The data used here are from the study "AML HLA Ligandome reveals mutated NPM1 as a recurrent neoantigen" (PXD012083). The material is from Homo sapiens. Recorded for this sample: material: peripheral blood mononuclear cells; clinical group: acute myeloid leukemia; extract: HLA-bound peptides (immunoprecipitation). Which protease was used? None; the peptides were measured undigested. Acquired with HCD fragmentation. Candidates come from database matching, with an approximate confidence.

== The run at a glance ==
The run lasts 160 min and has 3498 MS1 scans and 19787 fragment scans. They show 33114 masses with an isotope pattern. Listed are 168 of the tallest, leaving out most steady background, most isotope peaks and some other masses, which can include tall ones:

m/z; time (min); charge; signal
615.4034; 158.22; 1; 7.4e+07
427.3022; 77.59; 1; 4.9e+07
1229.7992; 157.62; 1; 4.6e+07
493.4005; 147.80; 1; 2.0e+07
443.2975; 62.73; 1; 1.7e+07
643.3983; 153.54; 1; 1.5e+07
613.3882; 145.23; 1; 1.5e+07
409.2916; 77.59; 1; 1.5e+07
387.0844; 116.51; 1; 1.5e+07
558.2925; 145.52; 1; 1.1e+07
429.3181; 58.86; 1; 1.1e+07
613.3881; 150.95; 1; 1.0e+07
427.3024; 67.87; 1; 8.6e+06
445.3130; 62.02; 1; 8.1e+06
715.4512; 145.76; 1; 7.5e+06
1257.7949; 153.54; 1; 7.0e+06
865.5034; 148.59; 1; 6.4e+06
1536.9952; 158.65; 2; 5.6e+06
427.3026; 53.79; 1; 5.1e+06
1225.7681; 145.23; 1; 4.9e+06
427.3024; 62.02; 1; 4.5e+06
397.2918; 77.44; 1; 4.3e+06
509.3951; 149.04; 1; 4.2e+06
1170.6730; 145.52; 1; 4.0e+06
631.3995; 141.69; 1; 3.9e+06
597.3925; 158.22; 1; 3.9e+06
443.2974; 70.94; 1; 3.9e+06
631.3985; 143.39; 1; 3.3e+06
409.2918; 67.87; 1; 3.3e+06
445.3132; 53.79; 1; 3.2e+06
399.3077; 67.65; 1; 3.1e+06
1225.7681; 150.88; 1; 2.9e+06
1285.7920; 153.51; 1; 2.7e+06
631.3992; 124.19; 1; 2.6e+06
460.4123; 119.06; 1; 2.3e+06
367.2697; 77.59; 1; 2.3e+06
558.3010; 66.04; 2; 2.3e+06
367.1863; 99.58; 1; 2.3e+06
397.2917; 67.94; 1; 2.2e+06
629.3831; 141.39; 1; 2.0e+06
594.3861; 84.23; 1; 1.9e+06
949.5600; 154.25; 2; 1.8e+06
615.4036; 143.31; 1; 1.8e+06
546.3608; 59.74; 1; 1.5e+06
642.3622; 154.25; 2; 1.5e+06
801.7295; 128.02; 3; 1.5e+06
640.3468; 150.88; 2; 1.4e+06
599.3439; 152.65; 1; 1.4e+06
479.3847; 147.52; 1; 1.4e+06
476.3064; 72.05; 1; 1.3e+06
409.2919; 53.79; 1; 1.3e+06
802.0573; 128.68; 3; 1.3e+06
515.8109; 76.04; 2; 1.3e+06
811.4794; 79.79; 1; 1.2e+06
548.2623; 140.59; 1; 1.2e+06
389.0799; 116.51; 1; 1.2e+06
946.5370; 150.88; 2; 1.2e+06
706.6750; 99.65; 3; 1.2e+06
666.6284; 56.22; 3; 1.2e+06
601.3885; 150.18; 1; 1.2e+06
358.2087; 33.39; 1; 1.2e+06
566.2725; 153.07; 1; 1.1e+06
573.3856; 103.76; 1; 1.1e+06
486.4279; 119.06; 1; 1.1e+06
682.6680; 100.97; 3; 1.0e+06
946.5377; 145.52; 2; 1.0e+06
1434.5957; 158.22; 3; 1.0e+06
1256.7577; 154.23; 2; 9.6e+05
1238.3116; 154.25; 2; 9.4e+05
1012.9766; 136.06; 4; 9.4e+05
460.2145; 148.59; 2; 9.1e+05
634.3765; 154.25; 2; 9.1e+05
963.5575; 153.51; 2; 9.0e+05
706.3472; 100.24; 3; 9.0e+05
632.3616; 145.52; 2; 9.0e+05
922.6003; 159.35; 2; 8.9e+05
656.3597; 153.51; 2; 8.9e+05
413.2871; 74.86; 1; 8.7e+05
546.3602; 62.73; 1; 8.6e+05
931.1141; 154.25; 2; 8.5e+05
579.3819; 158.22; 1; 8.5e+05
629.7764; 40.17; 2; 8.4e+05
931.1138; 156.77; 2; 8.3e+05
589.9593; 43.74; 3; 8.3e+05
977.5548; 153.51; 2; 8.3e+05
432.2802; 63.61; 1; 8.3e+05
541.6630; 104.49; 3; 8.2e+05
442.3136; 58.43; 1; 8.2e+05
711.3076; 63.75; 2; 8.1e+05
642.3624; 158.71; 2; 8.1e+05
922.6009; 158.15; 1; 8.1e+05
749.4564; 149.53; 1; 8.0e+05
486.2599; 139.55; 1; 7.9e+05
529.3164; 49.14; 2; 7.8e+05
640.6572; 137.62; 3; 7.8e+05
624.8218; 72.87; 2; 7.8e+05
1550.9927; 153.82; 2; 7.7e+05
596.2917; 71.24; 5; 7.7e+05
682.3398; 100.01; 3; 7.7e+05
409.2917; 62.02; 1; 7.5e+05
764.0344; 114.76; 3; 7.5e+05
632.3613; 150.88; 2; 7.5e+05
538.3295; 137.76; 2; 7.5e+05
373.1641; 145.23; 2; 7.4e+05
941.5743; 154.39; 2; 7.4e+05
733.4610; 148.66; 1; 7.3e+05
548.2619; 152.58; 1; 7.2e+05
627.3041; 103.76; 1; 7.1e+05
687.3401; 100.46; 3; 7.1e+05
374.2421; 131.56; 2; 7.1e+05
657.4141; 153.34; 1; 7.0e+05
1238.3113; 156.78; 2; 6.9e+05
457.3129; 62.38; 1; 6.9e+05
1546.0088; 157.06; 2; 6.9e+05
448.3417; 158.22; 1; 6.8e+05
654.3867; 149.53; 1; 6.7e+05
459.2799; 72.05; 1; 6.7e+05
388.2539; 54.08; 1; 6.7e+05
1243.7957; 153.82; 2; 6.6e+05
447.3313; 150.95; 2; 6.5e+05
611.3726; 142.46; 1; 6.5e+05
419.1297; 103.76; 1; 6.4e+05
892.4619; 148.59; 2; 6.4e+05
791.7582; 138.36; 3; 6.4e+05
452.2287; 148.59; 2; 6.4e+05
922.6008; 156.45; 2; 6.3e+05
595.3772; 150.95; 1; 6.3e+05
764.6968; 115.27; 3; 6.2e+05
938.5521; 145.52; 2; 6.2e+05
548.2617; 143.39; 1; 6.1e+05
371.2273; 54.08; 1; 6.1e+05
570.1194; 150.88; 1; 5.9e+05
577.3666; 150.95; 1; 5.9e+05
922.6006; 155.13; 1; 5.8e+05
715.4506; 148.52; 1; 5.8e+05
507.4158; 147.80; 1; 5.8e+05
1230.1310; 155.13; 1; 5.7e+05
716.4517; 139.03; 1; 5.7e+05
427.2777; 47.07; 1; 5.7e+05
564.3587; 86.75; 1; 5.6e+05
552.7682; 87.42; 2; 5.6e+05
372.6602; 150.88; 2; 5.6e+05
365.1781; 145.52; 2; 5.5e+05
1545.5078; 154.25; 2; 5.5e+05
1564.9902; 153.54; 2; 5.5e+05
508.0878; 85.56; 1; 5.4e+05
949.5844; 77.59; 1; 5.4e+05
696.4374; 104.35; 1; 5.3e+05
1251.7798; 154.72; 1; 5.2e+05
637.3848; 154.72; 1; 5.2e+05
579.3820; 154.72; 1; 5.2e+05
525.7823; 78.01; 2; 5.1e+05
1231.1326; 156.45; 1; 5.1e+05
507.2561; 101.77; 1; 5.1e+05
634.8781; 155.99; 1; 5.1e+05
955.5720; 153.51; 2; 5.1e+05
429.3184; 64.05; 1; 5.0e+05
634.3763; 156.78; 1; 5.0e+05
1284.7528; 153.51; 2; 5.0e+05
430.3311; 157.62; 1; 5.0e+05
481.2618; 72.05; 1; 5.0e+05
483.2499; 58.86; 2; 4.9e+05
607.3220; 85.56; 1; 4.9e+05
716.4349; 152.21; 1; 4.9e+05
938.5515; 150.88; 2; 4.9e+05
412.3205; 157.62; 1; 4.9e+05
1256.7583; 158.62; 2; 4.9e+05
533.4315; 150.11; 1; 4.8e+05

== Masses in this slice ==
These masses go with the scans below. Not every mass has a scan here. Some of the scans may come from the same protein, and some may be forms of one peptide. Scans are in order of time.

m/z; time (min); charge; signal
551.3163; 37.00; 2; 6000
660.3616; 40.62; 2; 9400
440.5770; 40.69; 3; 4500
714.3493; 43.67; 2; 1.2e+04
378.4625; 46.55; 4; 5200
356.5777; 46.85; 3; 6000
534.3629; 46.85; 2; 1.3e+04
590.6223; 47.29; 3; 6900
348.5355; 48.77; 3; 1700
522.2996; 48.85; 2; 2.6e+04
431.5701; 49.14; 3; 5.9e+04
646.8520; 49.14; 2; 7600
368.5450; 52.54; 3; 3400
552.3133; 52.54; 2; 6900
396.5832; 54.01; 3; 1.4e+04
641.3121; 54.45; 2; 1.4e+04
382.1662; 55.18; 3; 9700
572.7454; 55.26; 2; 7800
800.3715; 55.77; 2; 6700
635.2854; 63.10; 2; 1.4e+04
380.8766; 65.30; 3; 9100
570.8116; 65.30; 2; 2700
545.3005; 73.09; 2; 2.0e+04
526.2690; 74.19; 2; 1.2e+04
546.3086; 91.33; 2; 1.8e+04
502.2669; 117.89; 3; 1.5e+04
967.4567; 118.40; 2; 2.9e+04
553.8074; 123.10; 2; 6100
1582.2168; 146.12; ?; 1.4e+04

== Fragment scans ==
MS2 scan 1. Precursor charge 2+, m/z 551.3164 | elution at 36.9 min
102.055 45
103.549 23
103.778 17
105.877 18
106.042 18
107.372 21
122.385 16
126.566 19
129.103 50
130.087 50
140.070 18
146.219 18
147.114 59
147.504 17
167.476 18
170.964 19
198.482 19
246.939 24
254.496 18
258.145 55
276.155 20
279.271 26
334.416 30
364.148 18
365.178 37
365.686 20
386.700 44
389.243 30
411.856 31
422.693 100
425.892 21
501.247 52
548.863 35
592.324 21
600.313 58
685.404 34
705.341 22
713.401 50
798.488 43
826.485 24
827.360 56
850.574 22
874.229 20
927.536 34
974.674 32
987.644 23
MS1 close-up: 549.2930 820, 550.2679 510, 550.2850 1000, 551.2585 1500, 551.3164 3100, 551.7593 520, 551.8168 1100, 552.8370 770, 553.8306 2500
Fragment ions: [(147.11, "y1"), (276.16, "y2"), (389.24, "y3"), (501.25, "b4"), (600.31, "b5"), (713.40, "b6"), (826.49, "b7"), (129.10, "y1-H2O"), (130.09, "y1-NH3"), (258.15, "y2-H2O"), (102.06, "a1"), (685.40, "a6"), (798.49, "a7")]
Possible sequences:
1. ETNRVILEK	99%
Source protein: Retroelement silencing factor 1 (RESF1, Q9HCM1)

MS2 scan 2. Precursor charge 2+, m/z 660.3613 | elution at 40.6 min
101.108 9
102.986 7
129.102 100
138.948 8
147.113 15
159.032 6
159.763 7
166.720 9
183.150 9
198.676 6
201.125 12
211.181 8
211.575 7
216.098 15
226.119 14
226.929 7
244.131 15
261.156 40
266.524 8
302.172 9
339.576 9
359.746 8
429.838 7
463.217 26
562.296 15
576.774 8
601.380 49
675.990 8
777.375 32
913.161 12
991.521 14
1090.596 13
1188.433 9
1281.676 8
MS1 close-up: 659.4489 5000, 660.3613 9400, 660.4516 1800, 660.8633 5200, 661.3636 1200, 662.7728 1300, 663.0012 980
Fragment ions: [(147.11, "y1"), (261.16, "y2"), (463.22, "y4"), (777.38, "y7"), (991.52, "y9"), (1090.60, "y10"), (129.10, "y1-H2O"), (244.13, "y2-NH3"), (101.11, "a1"), (302.17, "int(TVT)")]
Possible sequences:
1. KTVTISQVSDNK	99%
Source protein: SH3 domain-containing kinase-binding protein 1 (SH3KBP1, Q96B97)

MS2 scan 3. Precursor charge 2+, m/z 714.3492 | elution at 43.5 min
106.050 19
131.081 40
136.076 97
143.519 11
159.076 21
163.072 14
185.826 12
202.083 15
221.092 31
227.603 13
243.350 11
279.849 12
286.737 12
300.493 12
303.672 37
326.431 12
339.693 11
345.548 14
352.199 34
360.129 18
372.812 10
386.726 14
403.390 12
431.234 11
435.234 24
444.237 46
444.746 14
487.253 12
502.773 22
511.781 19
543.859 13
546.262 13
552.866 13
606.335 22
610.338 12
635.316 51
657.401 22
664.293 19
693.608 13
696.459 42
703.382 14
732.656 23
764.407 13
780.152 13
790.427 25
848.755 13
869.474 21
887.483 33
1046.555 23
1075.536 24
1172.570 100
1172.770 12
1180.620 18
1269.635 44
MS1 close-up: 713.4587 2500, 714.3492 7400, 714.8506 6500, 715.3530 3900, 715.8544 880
Fragment ions: [(106.05, "y1"), (163.07, "y2"), (664.29, "y7"), (1172.57, "y12"), (1269.64, "y13"), (635.32, "y13^2"), (159.08, "b2"), (610.34, "b6"), (764.41, "b8"), (431.23, "b9^2"), (202.08, "y3-H2O"), (131.08, "a2"), (606.34, "int(PPTRGP)"), (136.08, "immonium Y")]
Possible sequences:
1. SAPPTRGPPPSYGGS	99%
Source protein: RNA-binding motif protein, X chromosome (RBMX, P38159)

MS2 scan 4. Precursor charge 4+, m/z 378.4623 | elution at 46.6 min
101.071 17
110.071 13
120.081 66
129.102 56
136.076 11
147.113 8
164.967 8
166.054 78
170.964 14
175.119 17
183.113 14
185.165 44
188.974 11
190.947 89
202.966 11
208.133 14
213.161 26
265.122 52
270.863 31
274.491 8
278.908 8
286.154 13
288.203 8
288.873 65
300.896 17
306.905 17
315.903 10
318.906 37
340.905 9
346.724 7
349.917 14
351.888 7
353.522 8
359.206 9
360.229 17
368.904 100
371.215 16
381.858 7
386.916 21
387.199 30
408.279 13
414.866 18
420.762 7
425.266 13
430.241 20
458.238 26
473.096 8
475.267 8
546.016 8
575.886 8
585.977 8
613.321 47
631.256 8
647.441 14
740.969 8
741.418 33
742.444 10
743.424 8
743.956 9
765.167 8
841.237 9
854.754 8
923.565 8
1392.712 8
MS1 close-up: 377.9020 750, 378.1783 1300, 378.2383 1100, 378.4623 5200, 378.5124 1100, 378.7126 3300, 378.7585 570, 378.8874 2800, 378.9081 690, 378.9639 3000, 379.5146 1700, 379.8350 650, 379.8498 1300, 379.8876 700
Fragment ions: [(175.12, "y1"), (288.20, "y2"), (425.27, "y3"), (613.32, "y5"), (741.42, "y6"), (371.22, "y6^2"), (286.15, "b2"), (387.20, "b3"), (458.24, "b4"), (359.21, "a3"), (430.24, "a4"), (101.07, "immonium Q"), (110.07, "immonium H")]
Possible sequences:
1. RETAQAIKGMHIR	99%
Source protein: Large ribosomal subunit protein uL22 (RPL17, P18621)

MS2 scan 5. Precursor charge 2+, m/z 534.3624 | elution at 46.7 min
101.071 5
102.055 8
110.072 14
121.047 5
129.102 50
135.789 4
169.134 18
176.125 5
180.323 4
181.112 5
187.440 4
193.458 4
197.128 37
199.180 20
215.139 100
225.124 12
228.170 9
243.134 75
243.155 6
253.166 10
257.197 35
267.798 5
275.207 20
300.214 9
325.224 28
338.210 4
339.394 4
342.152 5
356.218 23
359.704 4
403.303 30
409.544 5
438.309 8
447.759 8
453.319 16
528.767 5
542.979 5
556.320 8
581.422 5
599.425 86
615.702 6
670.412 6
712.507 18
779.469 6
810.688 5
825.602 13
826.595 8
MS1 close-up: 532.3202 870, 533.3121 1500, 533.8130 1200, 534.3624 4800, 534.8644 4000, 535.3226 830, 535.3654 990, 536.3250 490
Fragment ions: [(275.21, "y2"), (403.30, "y3"), (599.43, "y5"), (300.21, "y5^2"), (712.51, "y6"), (243.13, "b2"), (356.22, "b3"), (129.10, "y1-H2O"), (257.20, "y2-H2O"), (225.12, "b2-H2O"), (338.21, "b3-H2O"), (102.06, "a1"), (215.14, "a2"), (169.13, "int(PV-CO)"), (197.13, "int(PV)"), (228.17, "int(VK)"), (325.22, "int(PVK)"), (438.31, "int(IPVK)"), (453.32, "int(PVKK)")]
Possible sequences:
1. ELLIPVKKK	99%
Source protein: Serine/threonine-protein kinase PDIK1L (PDIK1L, Q8N165)

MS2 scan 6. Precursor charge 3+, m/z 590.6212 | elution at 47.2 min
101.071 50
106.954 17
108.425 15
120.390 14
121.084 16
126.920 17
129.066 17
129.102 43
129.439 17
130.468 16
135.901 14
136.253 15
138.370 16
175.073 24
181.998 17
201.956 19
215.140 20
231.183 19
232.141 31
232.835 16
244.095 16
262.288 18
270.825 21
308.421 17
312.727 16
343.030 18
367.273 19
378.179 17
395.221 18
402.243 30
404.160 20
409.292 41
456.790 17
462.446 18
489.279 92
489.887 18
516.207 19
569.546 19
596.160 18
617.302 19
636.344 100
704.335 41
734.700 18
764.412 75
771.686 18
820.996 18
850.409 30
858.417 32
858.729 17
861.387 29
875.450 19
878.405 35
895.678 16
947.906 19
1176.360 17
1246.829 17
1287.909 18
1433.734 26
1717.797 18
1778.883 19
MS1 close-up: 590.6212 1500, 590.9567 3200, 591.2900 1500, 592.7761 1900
Fragment ions: [(232.14, "y2"), (402.24, "y4"), (489.28, "y5"), (636.34, "y6"), (764.41, "y7"), (617.30, "b6"), (704.34, "b7"), (878.41, "b9"), (875.45, "y8-NH3"), (850.41, "a9"), (101.07, "immonium Q")]
Possible sequences:
1. TGRSSQSSSQQFSGIGR	99%
Source protein: Probable ATP-dependent RNA helicase DDX17 (DDX17, Q92841)

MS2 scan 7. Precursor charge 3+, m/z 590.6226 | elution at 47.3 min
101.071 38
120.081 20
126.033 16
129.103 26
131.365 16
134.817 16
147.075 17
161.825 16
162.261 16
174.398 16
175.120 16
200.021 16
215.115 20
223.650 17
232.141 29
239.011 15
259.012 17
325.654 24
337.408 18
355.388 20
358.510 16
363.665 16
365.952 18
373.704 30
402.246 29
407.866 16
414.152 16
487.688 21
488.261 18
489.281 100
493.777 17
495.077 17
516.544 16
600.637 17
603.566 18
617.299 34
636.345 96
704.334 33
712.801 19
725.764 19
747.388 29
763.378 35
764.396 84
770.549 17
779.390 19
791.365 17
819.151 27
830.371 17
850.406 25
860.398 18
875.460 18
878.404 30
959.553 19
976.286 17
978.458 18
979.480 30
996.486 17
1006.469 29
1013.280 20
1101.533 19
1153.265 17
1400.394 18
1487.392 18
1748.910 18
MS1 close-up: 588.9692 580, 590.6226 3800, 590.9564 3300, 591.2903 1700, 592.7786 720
The same precursor as scan 6 and at about the same time. Shared peaks include that scan's b6, b7, b9, y2, y4, y5, y6 and y7.
Fragment ions: [(175.12, "y1"), (232.14, "y2"), (402.25, "y4"), (489.28, "y5"), (636.35, "y6"), (764.40, "y7"), (979.48, "y9"), (617.30, "b6"), (704.33, "b7"), (791.37, "b8"), (878.40, "b9"), (1006.47, "b10"), (215.12, "y2-NH3"), (747.39, "y7-NH3"), (373.70, "y7-H2O^2"), (860.40, "b9-H2O"), (850.41, "a9"), (978.46, "a10"), (101.07, "immonium Q"), (120.08, "immonium F")]
Possible sequences:
1. TGRSSQSSSQQFSGIGR	99%
Source protein: Probable ATP-dependent RNA helicase DDX17 (DDX17, Q92841)

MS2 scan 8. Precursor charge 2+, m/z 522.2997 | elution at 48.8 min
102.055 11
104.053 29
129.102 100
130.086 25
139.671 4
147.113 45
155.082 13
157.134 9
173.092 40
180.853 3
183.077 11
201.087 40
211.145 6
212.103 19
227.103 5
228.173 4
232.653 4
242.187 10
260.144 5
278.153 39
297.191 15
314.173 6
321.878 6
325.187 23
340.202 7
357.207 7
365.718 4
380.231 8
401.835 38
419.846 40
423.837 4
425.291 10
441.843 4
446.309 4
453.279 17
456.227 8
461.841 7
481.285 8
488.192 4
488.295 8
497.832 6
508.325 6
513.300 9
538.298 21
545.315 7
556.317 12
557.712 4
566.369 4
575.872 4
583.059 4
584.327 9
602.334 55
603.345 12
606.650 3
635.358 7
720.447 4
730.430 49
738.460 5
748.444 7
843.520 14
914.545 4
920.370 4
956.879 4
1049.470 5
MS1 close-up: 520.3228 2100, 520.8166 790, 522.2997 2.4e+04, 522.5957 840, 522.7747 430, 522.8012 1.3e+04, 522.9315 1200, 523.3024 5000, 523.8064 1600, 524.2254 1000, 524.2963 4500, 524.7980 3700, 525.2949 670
Fragment ions: [(147.11, "y1"), (278.15, "y2"), (488.30, "y4"), (545.32, "y5"), (602.33, "y6"), (730.43, "y7"), (365.72, "y7^2"), (843.52, "y8"), (914.55, "y9"), (201.09, "b2"), (314.17, "b3"), (556.32, "b6"), (129.10, "y1-H2O"), (130.09, "y1-NH3"), (260.14, "y2-H2O"), (357.21, "y7-NH3^2"), (183.08, "b2-H2O"), (481.29, "b5-H2O"), (538.30, "b6-H2O"), (635.36, "b7-H2O"), (748.44, "b8-H2O"), (102.06, "a1"), (173.09, "a2"), (513.30, "prec-H2O^2"), (155.08, "int(GP)"), (211.15, "int(PL)"), (212.10, "int(GGP)"), (242.19, "int(LK)"), (325.19, "int(GGPL)"), (340.20, "int(KGGP)"), (104.05, "immonium M")]
Possible sequences:
1. EALKGGPLMK	99%
Source protein: A-kinase anchor protein 13 (AKAP13, Q12802)

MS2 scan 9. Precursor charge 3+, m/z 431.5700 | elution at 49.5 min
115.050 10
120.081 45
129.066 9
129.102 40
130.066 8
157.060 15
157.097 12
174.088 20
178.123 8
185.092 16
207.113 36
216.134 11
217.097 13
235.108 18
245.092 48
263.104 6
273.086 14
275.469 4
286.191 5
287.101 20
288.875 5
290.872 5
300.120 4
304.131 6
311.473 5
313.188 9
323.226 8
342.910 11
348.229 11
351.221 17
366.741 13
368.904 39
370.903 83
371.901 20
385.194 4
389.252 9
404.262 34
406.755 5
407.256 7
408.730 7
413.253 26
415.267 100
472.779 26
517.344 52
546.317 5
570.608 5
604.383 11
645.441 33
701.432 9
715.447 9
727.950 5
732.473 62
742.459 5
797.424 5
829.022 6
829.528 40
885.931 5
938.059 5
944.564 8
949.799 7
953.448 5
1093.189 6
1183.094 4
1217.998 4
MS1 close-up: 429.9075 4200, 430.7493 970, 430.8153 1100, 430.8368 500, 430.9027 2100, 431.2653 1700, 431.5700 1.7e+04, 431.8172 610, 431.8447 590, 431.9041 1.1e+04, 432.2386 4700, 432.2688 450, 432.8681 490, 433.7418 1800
Fragment ions: [(404.26, "y3"), (517.34, "y4"), (645.44, "y5"), (323.23, "y5^2"), (732.47, "y6"), (366.74, "y6^2"), (829.53, "y7"), (415.27, "y7^2"), (944.56, "y8"), (472.78, "y8^2"), (546.32, "y9^2"), (129.10, "y1-H2O"), (286.19, "y2-NH3"), (715.45, "y6-NH3"), (406.76, "y7-NH3^2"), (174.09, "a2"), (157.10, "int(PS-CO)"), (185.09, "int(PS)"), (207.11, "int(SF-CO)"), (216.13, "int(SK)"), (217.10, "int(SF-H2O)"), (235.11, "int(SF)"), (263.10, "int(FD)"), (300.12, "int(DPS)"), (313.19, "int(PSK)"), (120.08, "immonium F")]
Possible sequences:
1. NSFDPSKITRK	99%
Source protein: Centromere protein R (ITGB3BP, Q13352)

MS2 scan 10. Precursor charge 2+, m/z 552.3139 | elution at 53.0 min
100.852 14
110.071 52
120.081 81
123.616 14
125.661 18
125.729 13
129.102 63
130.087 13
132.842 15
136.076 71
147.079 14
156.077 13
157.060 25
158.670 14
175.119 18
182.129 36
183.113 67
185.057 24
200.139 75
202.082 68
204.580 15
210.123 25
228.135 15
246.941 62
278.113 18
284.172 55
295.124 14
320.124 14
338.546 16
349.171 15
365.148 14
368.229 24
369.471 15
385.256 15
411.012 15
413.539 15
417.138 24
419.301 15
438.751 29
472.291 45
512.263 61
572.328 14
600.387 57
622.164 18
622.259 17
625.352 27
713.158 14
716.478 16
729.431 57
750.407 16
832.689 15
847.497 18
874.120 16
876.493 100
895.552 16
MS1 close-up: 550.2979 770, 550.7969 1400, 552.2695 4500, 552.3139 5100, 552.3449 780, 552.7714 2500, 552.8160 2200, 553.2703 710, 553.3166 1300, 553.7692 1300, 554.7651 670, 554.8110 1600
Fragment ions: [(175.12, "y1"), (385.26, "y3"), (472.29, "y4"), (600.39, "y5"), (729.43, "y6"), (876.49, "y7"), (438.75, "y7^2"), (228.14, "b2"), (368.23, "y3-NH3"), (210.12, "b2-H2O"), (200.14, "a2"), (120.08, "immonium F")]
Possible sequences:
1. QVFEKSPLR	99%
Source protein: Large ribosomal subunit protein eL20 (RPL18A, Q02543)

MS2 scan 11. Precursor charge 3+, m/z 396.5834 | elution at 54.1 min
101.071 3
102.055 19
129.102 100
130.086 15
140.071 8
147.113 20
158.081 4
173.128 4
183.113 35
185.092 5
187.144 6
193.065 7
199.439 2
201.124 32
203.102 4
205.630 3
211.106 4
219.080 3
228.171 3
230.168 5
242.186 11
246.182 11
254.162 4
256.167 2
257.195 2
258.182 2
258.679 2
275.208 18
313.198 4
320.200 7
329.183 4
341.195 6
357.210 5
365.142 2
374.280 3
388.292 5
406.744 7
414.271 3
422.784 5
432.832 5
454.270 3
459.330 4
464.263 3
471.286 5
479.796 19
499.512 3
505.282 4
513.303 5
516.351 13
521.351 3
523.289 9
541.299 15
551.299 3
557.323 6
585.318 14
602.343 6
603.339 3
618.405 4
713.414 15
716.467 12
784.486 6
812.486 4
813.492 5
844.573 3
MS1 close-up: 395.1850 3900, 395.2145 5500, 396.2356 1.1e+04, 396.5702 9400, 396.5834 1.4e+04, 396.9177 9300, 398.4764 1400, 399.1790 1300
Fragment ions: [(147.11, "y1"), (275.21, "y2"), (388.29, "y3"), (459.33, "y4"), (230.17, "y4^2"), (516.35, "y5"), (258.68, "y5^2"), (716.47, "y7"), (422.78, "y8^2"), (129.10, "y1-H2O"), (130.09, "y1-NH3"), (258.18, "y2-NH3"), (414.27, "y8-NH3^2"), (454.27, "b4-H2O"), (541.30, "b5-H2O"), (102.06, "a1"), (203.10, "a2"), (329.18, "int(SLGA)")]
Possible sequences:
1. ETLKSLGALKK	99%
Source protein: Transducin beta-like protein 2 (TBL2, Q9Y4P3)

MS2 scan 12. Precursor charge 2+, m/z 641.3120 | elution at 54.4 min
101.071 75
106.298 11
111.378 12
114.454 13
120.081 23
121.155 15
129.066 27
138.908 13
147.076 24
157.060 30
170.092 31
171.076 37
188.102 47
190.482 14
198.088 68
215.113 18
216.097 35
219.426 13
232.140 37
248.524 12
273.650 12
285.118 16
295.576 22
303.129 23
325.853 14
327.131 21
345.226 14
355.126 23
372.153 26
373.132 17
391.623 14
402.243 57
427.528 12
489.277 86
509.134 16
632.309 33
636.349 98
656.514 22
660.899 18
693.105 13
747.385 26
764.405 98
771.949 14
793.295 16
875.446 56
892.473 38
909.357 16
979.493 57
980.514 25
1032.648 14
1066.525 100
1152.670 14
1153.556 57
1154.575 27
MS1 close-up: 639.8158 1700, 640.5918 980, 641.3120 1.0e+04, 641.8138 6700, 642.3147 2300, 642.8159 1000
Relative to scan 6, the neutral mass is about 488.23 Da lighter. The peaks in common include scan 6's y2, y4, y5, y6 and y7. Shifted by that mass: scan 6's b7 to 216.10 (b2 here).
Fragment ions: [(232.14, "y2"), (345.23, "y3"), (402.24, "y4"), (489.28, "y5"), (636.35, "y6"), (764.41, "y7"), (979.49, "y9"), (1066.53, "y10"), (1153.56, "y11"), (216.10, "b2"), (303.13, "b3"), (215.11, "y2-NH3"), (747.39, "y7-NH3"), (198.09, "b2-H2O"), (285.12, "b3-H2O"), (372.15, "b4-H2O"), (373.13, "b4-NH3"), (101.07, "a1"), (188.10, "a2"), (632.31, "prec-H2O^2"), (120.08, "immonium F")]
Possible sequences:
1. QSSSQQFSGIGR	99%
Source protein: Probable ATP-dependent RNA helicase DDX17 (DDX17, Q92841)

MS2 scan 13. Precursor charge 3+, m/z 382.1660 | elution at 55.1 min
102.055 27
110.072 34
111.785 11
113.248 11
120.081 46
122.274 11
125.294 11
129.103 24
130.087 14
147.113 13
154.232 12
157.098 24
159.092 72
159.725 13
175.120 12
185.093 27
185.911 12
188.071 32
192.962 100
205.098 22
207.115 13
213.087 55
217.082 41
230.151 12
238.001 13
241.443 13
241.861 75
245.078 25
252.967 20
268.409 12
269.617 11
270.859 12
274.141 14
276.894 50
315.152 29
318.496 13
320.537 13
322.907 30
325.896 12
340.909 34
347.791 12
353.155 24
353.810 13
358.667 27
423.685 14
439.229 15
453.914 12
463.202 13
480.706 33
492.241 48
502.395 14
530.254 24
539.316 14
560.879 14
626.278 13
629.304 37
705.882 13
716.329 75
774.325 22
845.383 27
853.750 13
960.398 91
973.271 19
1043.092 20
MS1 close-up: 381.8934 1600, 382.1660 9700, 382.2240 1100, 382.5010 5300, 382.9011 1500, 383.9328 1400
Fragment ions: [(205.10, "y1"), (492.24, "y3"), (629.30, "y4"), (315.15, "y4^2"), (716.33, "y5"), (358.67, "y5^2"), (845.38, "y6"), (960.40, "y7"), (480.71, "y7^2"), (353.16, "y8^3"), (185.09, "b2"), (157.10, "a2"), (102.06, "immonium E"), (110.07, "immonium H"), (159.09, "immonium W")]
Possible sequences:
1. SPDESHRMW	99%
Source protein: Periodic tryptophan protein 1 homolog (PWP1, Q13610)

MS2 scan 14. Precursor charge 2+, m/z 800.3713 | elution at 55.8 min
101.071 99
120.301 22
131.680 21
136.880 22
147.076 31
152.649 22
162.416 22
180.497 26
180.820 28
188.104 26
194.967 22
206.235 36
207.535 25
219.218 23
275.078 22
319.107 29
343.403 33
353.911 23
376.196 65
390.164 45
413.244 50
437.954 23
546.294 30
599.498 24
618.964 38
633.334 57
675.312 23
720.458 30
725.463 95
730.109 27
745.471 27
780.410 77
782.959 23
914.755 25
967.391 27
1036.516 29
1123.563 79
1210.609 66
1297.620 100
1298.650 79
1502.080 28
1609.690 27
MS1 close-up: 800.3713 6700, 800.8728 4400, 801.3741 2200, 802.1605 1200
Fragment ions: [(376.20, "y4"), (546.29, "y6"), (633.33, "y7"), (780.41, "y8"), (1036.52, "y10"), (1123.56, "y11"), (1297.62, "y13"), (390.16, "b4"), (147.08, "a2"), (101.07, "immonium Q")]
Possible sequences:
1. SSQSSSQQFSGIGRSG	99%
Source protein: Probable ATP-dependent RNA helicase DDX17 (DDX17, Q92841)

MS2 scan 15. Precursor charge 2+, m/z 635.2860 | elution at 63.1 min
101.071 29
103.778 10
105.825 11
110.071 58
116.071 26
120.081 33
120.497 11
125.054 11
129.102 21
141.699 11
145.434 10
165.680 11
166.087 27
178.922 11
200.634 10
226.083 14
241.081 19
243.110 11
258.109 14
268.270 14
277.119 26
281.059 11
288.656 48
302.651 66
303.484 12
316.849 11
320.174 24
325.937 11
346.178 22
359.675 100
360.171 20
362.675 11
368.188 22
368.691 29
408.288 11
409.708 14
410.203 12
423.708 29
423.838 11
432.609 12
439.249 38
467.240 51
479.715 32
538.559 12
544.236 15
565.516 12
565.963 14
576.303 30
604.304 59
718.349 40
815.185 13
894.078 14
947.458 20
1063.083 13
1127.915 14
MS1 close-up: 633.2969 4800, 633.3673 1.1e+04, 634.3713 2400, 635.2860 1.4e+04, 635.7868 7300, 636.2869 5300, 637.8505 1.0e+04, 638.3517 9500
Fragment ions: [(166.09, "y1"), (320.17, "b2"), (467.24, "b3"), (604.30, "b4"), (302.65, "b4^2"), (718.35, "b5"), (359.68, "b5^2"), (423.71, "b6^2"), (277.12, "y2-H2O"), (479.72, "b7-NH3^2"), (544.24, "b8-NH3^2"), (439.25, "a3"), (576.30, "a4"), (243.11, "int(NQ)"), (258.11, "int(QE)"), (101.07, "immonium Q"), (110.07, "immonium H"), (120.08, "immonium F")]
Possible sequences:
1. RYFHNQEEF	99%
Source protein: HLA class II histocompatibility antigen, DR beta 3 chain (HLA-DRB3, P79483)

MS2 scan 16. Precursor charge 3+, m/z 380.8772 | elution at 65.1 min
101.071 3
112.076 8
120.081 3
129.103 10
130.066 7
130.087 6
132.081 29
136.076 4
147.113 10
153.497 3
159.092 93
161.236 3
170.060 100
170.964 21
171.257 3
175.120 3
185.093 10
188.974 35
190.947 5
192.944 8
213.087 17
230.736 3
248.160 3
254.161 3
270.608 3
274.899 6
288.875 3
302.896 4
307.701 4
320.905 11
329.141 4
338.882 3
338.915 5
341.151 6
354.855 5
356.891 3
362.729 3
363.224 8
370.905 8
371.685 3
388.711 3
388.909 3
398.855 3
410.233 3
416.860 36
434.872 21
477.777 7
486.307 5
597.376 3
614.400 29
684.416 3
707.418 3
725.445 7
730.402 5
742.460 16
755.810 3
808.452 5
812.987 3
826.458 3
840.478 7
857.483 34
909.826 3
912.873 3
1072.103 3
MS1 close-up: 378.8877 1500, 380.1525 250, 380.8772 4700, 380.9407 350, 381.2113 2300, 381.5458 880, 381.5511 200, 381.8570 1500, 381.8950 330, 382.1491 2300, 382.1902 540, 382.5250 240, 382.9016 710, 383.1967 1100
Fragment ions: [(147.11, "y1"), (248.16, "y2"), (614.40, "y5"), (307.70, "y5^2"), (742.46, "y6"), (857.48, "y7"), (477.78, "y8^2"), (129.10, "y1-H2O"), (130.09, "y1-NH3"), (597.38, "y5-NH3"), (362.73, "y6-H2O^2"), (363.22, "y6-NH3^2"), (101.07, "immonium Q"), (159.09, "immonium W")]
Possible sequences:
1. WPDQPRITK	99%
Source protein: Lysine-specific demethylase RSBN1L (RSBN1L, Q6PCB5)

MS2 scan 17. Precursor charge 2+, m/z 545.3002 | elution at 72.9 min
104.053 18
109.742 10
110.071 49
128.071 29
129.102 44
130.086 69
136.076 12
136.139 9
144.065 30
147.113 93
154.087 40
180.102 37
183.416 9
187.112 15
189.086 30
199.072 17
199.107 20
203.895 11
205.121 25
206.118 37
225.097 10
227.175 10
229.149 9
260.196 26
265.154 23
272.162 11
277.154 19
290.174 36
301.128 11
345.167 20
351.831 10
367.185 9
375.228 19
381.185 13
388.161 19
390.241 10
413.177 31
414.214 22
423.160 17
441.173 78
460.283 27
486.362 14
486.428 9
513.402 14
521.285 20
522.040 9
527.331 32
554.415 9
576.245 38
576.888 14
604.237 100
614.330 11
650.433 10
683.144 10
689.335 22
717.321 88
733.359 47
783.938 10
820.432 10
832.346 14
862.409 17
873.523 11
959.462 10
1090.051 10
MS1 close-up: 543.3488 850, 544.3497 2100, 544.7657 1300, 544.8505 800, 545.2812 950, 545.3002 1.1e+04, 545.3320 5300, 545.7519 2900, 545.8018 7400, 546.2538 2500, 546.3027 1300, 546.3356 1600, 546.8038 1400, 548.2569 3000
Fragment ions: [(147.11, "y1"), (260.20, "y2"), (486.36, "y4"), (873.52, "y7"), (441.17, "b4"), (604.24, "b5"), (717.32, "b6"), (129.10, "y1-H2O"), (130.09, "y1-NH3"), (199.07, "b2-H2O"), (423.16, "b4-H2O"), (189.09, "a2"), (413.18, "a4"), (576.25, "a5"), (388.16, "int(SHY)"), (390.24, "int(YIL)"), (414.21, "int(HYI)"), (110.07, "immonium H"), (136.08, "immonium Y")]
Possible sequences:
1. DTSHYILIK	99%
Source protein: DNA excision repair protein ERCC-5 (ERCC5, P28715)

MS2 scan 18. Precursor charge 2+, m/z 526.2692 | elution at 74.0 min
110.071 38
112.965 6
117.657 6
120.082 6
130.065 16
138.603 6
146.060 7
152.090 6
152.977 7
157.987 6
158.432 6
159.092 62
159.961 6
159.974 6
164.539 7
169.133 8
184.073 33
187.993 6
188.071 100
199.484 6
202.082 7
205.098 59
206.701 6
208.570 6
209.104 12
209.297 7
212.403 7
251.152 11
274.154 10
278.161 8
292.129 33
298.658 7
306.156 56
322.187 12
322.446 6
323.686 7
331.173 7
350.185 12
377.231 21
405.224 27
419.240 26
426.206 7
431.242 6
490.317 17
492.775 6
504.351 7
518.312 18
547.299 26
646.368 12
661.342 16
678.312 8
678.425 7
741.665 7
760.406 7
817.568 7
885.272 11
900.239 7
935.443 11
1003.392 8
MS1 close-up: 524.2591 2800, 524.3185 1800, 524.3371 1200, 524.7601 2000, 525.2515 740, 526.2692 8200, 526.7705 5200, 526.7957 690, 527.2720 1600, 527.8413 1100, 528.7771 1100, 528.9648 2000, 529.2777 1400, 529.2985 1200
Fragment ions: [(205.10, "y1"), (292.13, "y2"), (405.22, "b4"), (518.31, "b5"), (646.37, "b6"), (323.69, "b6^2"), (760.41, "b7"), (935.44, "y8-NH3"), (169.13, "a2"), (377.23, "a4"), (306.16, "int(PAH)"), (322.19, "int(AHL)"), (419.24, "int(PAHL)"), (547.30, "int(PAHLQ)"), (661.34, "int(PAHLQN)"), (110.07, "immonium H"), (159.09, "immonium W")]
Possible sequences:
1. VPAHLQNSW	99%
Source protein: PAT complex subunit CCDC47 (CCDC47, Q96A33)

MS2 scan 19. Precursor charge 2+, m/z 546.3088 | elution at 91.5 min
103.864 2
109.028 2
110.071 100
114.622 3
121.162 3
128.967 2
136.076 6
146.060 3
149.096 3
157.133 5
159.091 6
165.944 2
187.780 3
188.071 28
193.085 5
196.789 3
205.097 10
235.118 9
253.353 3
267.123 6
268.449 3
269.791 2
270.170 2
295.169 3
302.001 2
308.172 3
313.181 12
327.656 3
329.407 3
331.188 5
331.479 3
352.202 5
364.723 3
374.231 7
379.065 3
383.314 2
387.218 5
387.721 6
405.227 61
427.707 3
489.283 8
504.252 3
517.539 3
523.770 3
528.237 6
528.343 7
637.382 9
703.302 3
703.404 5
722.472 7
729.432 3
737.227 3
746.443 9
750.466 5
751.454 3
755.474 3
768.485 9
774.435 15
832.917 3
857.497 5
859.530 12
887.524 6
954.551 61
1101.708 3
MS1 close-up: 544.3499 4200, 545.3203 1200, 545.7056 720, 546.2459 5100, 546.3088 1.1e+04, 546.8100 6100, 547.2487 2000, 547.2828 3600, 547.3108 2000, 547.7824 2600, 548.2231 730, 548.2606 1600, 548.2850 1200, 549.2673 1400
Fragment ions: [(205.10, "y1"), (857.50, "y8"), (954.55, "y9"), (235.12, "b2"), (703.40, "b7"), (352.20, "b7^2"), (774.44, "b8"), (387.72, "b8^2"), (887.52, "b9"), (308.17, "b6-NH3^2"), (746.44, "a8"), (859.53, "a9"), (110.07, "immonium H"), (159.09, "immonium W")]
Possible sequences:
1. HPARLGAALW	99%
Source protein: Protein tyrosine phosphatase receptor type C-associated protein (PTPRCAP, Q14761)

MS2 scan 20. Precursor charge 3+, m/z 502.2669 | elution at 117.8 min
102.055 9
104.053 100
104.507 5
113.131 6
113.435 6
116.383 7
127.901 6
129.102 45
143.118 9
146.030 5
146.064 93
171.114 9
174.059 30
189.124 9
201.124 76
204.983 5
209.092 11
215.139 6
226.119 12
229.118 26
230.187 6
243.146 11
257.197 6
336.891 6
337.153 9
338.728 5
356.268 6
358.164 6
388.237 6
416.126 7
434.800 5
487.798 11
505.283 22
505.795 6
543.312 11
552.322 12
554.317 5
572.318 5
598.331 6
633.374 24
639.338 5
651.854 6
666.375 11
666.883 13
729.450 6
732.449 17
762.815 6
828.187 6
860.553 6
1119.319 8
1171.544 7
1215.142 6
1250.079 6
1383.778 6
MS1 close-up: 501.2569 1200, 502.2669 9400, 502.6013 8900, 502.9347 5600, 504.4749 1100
Fragment ions: [(189.12, "y2"), (505.28, "y5"), (633.37, "y6"), (732.45, "y7"), (860.55, "y8"), (487.80, "y9^2"), (552.32, "y10^2"), (666.38, "y12^2"), (174.06, "b1"), (171.11, "y2-H2O"), (543.31, "y10-H2O^2"), (146.06, "a1"), (201.12, "int(DL-CO)"), (229.12, "int(DL)"), (243.15, "int(NK)"), (257.20, "int(KK)"), (356.27, "int(KVK)"), (358.16, "int(DLE)"), (388.24, "int(KKM)"), (102.06, "immonium E"), (104.05, "immonium M"), (666.88, "y12^2 13C")]
Possible sequences:
1. [Acetyl]-MDLENKVKKMGLG	99%
Source protein: Testin (TES, Q9UGI8)

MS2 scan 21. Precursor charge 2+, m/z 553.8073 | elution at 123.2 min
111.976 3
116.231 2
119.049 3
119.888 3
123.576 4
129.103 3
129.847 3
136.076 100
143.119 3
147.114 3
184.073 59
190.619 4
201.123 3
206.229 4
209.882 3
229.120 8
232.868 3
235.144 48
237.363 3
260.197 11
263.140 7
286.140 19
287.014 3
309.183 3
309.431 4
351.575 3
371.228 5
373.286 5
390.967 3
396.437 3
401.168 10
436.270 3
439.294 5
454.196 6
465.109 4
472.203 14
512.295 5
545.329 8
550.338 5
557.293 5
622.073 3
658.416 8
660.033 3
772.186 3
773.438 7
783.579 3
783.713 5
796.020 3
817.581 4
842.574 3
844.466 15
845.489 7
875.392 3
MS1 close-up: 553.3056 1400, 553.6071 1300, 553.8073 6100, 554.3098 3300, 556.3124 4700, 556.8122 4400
Fragment ions: [(147.11, "y1"), (260.20, "y2"), (373.29, "y3"), (545.33, "y5"), (658.42, "y6"), (773.44, "y7"), (844.47, "y8"), (263.14, "b2"), (129.10, "y1-H2O"), (235.14, "a2"), (201.12, "int(DL-CO)"), (229.12, "int(DL)"), (286.14, "int(VAD)"), (401.17, "int(DLGD)"), (136.08, "immonium Y")]
Possible sequences:
1. YVADLGDILK	99%
Source protein: Ornithine decarboxylase (ODC1, P11926)

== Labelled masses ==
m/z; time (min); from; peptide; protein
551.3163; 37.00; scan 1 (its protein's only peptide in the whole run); ETNRVILEK; RESF1 (rests on one peptide)
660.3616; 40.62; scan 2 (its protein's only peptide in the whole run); KTVTISQVSDNK; SH3KBP1 (rests on one peptide)
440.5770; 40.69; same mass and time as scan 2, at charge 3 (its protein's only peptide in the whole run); KTVTISQVSDNK; SH3KBP1 (rests on one peptide)
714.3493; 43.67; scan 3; SAPPTRGPPPSYGGS; RBMX
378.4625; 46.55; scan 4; RETAQAIKGMHIR; RPL17
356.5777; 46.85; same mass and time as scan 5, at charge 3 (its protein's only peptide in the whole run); ELLIPVKKK; PDIK1L (rests on one peptide)
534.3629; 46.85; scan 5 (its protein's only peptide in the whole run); ELLIPVKKK; PDIK1L (rests on one peptide)
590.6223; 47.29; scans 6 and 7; TGRSSQSSSQQFSGIGR; DDX17
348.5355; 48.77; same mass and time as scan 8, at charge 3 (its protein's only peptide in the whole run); EALKGGPLMK; AKAP13 (rests on one peptide)
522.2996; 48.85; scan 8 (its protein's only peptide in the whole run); EALKGGPLMK; AKAP13 (rests on one peptide)
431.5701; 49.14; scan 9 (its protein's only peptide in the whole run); NSFDPSKITRK; ITGB3BP (rests on one peptide)
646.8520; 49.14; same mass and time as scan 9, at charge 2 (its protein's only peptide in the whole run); NSFDPSKITRK; ITGB3BP (rests on one peptide)
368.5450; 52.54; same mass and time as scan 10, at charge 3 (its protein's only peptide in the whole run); QVFEKSPLR; RPL18A (rests on one peptide)
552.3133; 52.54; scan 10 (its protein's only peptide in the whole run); QVFEKSPLR; RPL18A (rests on one peptide)
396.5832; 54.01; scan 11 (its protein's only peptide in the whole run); ETLKSLGALKK; TBL2 (rests on one peptide)
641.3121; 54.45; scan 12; QSSSQQFSGIGR; DDX17
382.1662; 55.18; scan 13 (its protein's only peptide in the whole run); SPDESHRMW; PWP1 (rests on one peptide)
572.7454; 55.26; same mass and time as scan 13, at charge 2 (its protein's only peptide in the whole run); SPDESHRMW; PWP1 (rests on one peptide)
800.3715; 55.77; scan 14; SSQSSSQQFSGIGRSG; DDX17
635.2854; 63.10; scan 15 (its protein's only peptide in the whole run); RYFHNQEEF; HLA-DRB3 (rests on one peptide)
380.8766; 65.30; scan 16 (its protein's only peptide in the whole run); WPDQPRITK; RSBN1L (rests on one peptide)
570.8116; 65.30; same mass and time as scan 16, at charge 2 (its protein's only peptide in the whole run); WPDQPRITK; RSBN1L (rests on one peptide)
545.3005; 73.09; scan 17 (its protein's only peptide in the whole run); DTSHYILIK; ERCC5 (rests on one peptide)
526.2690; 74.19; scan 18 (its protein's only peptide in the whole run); VPAHLQNSW; CCDC47 (rests on one peptide)
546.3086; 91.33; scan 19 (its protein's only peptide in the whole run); HPARLGAALW; PTPRCAP (rests on one peptide)
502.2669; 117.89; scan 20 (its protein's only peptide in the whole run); [Acetyl]-MDLENKVKKMGLG; TES (rests on one peptide)
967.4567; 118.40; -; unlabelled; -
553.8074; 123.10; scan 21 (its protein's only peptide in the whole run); YVADLGDILK; ODC1 (rests on one peptide)
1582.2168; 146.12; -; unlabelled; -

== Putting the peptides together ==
- Scans 6, 7, 12 and 14: 3 peptides of Probable ATP-dependent RNA helicase DDX17 (DDX17, Q92841). These scans cover residues 668-686 of its 729 residues.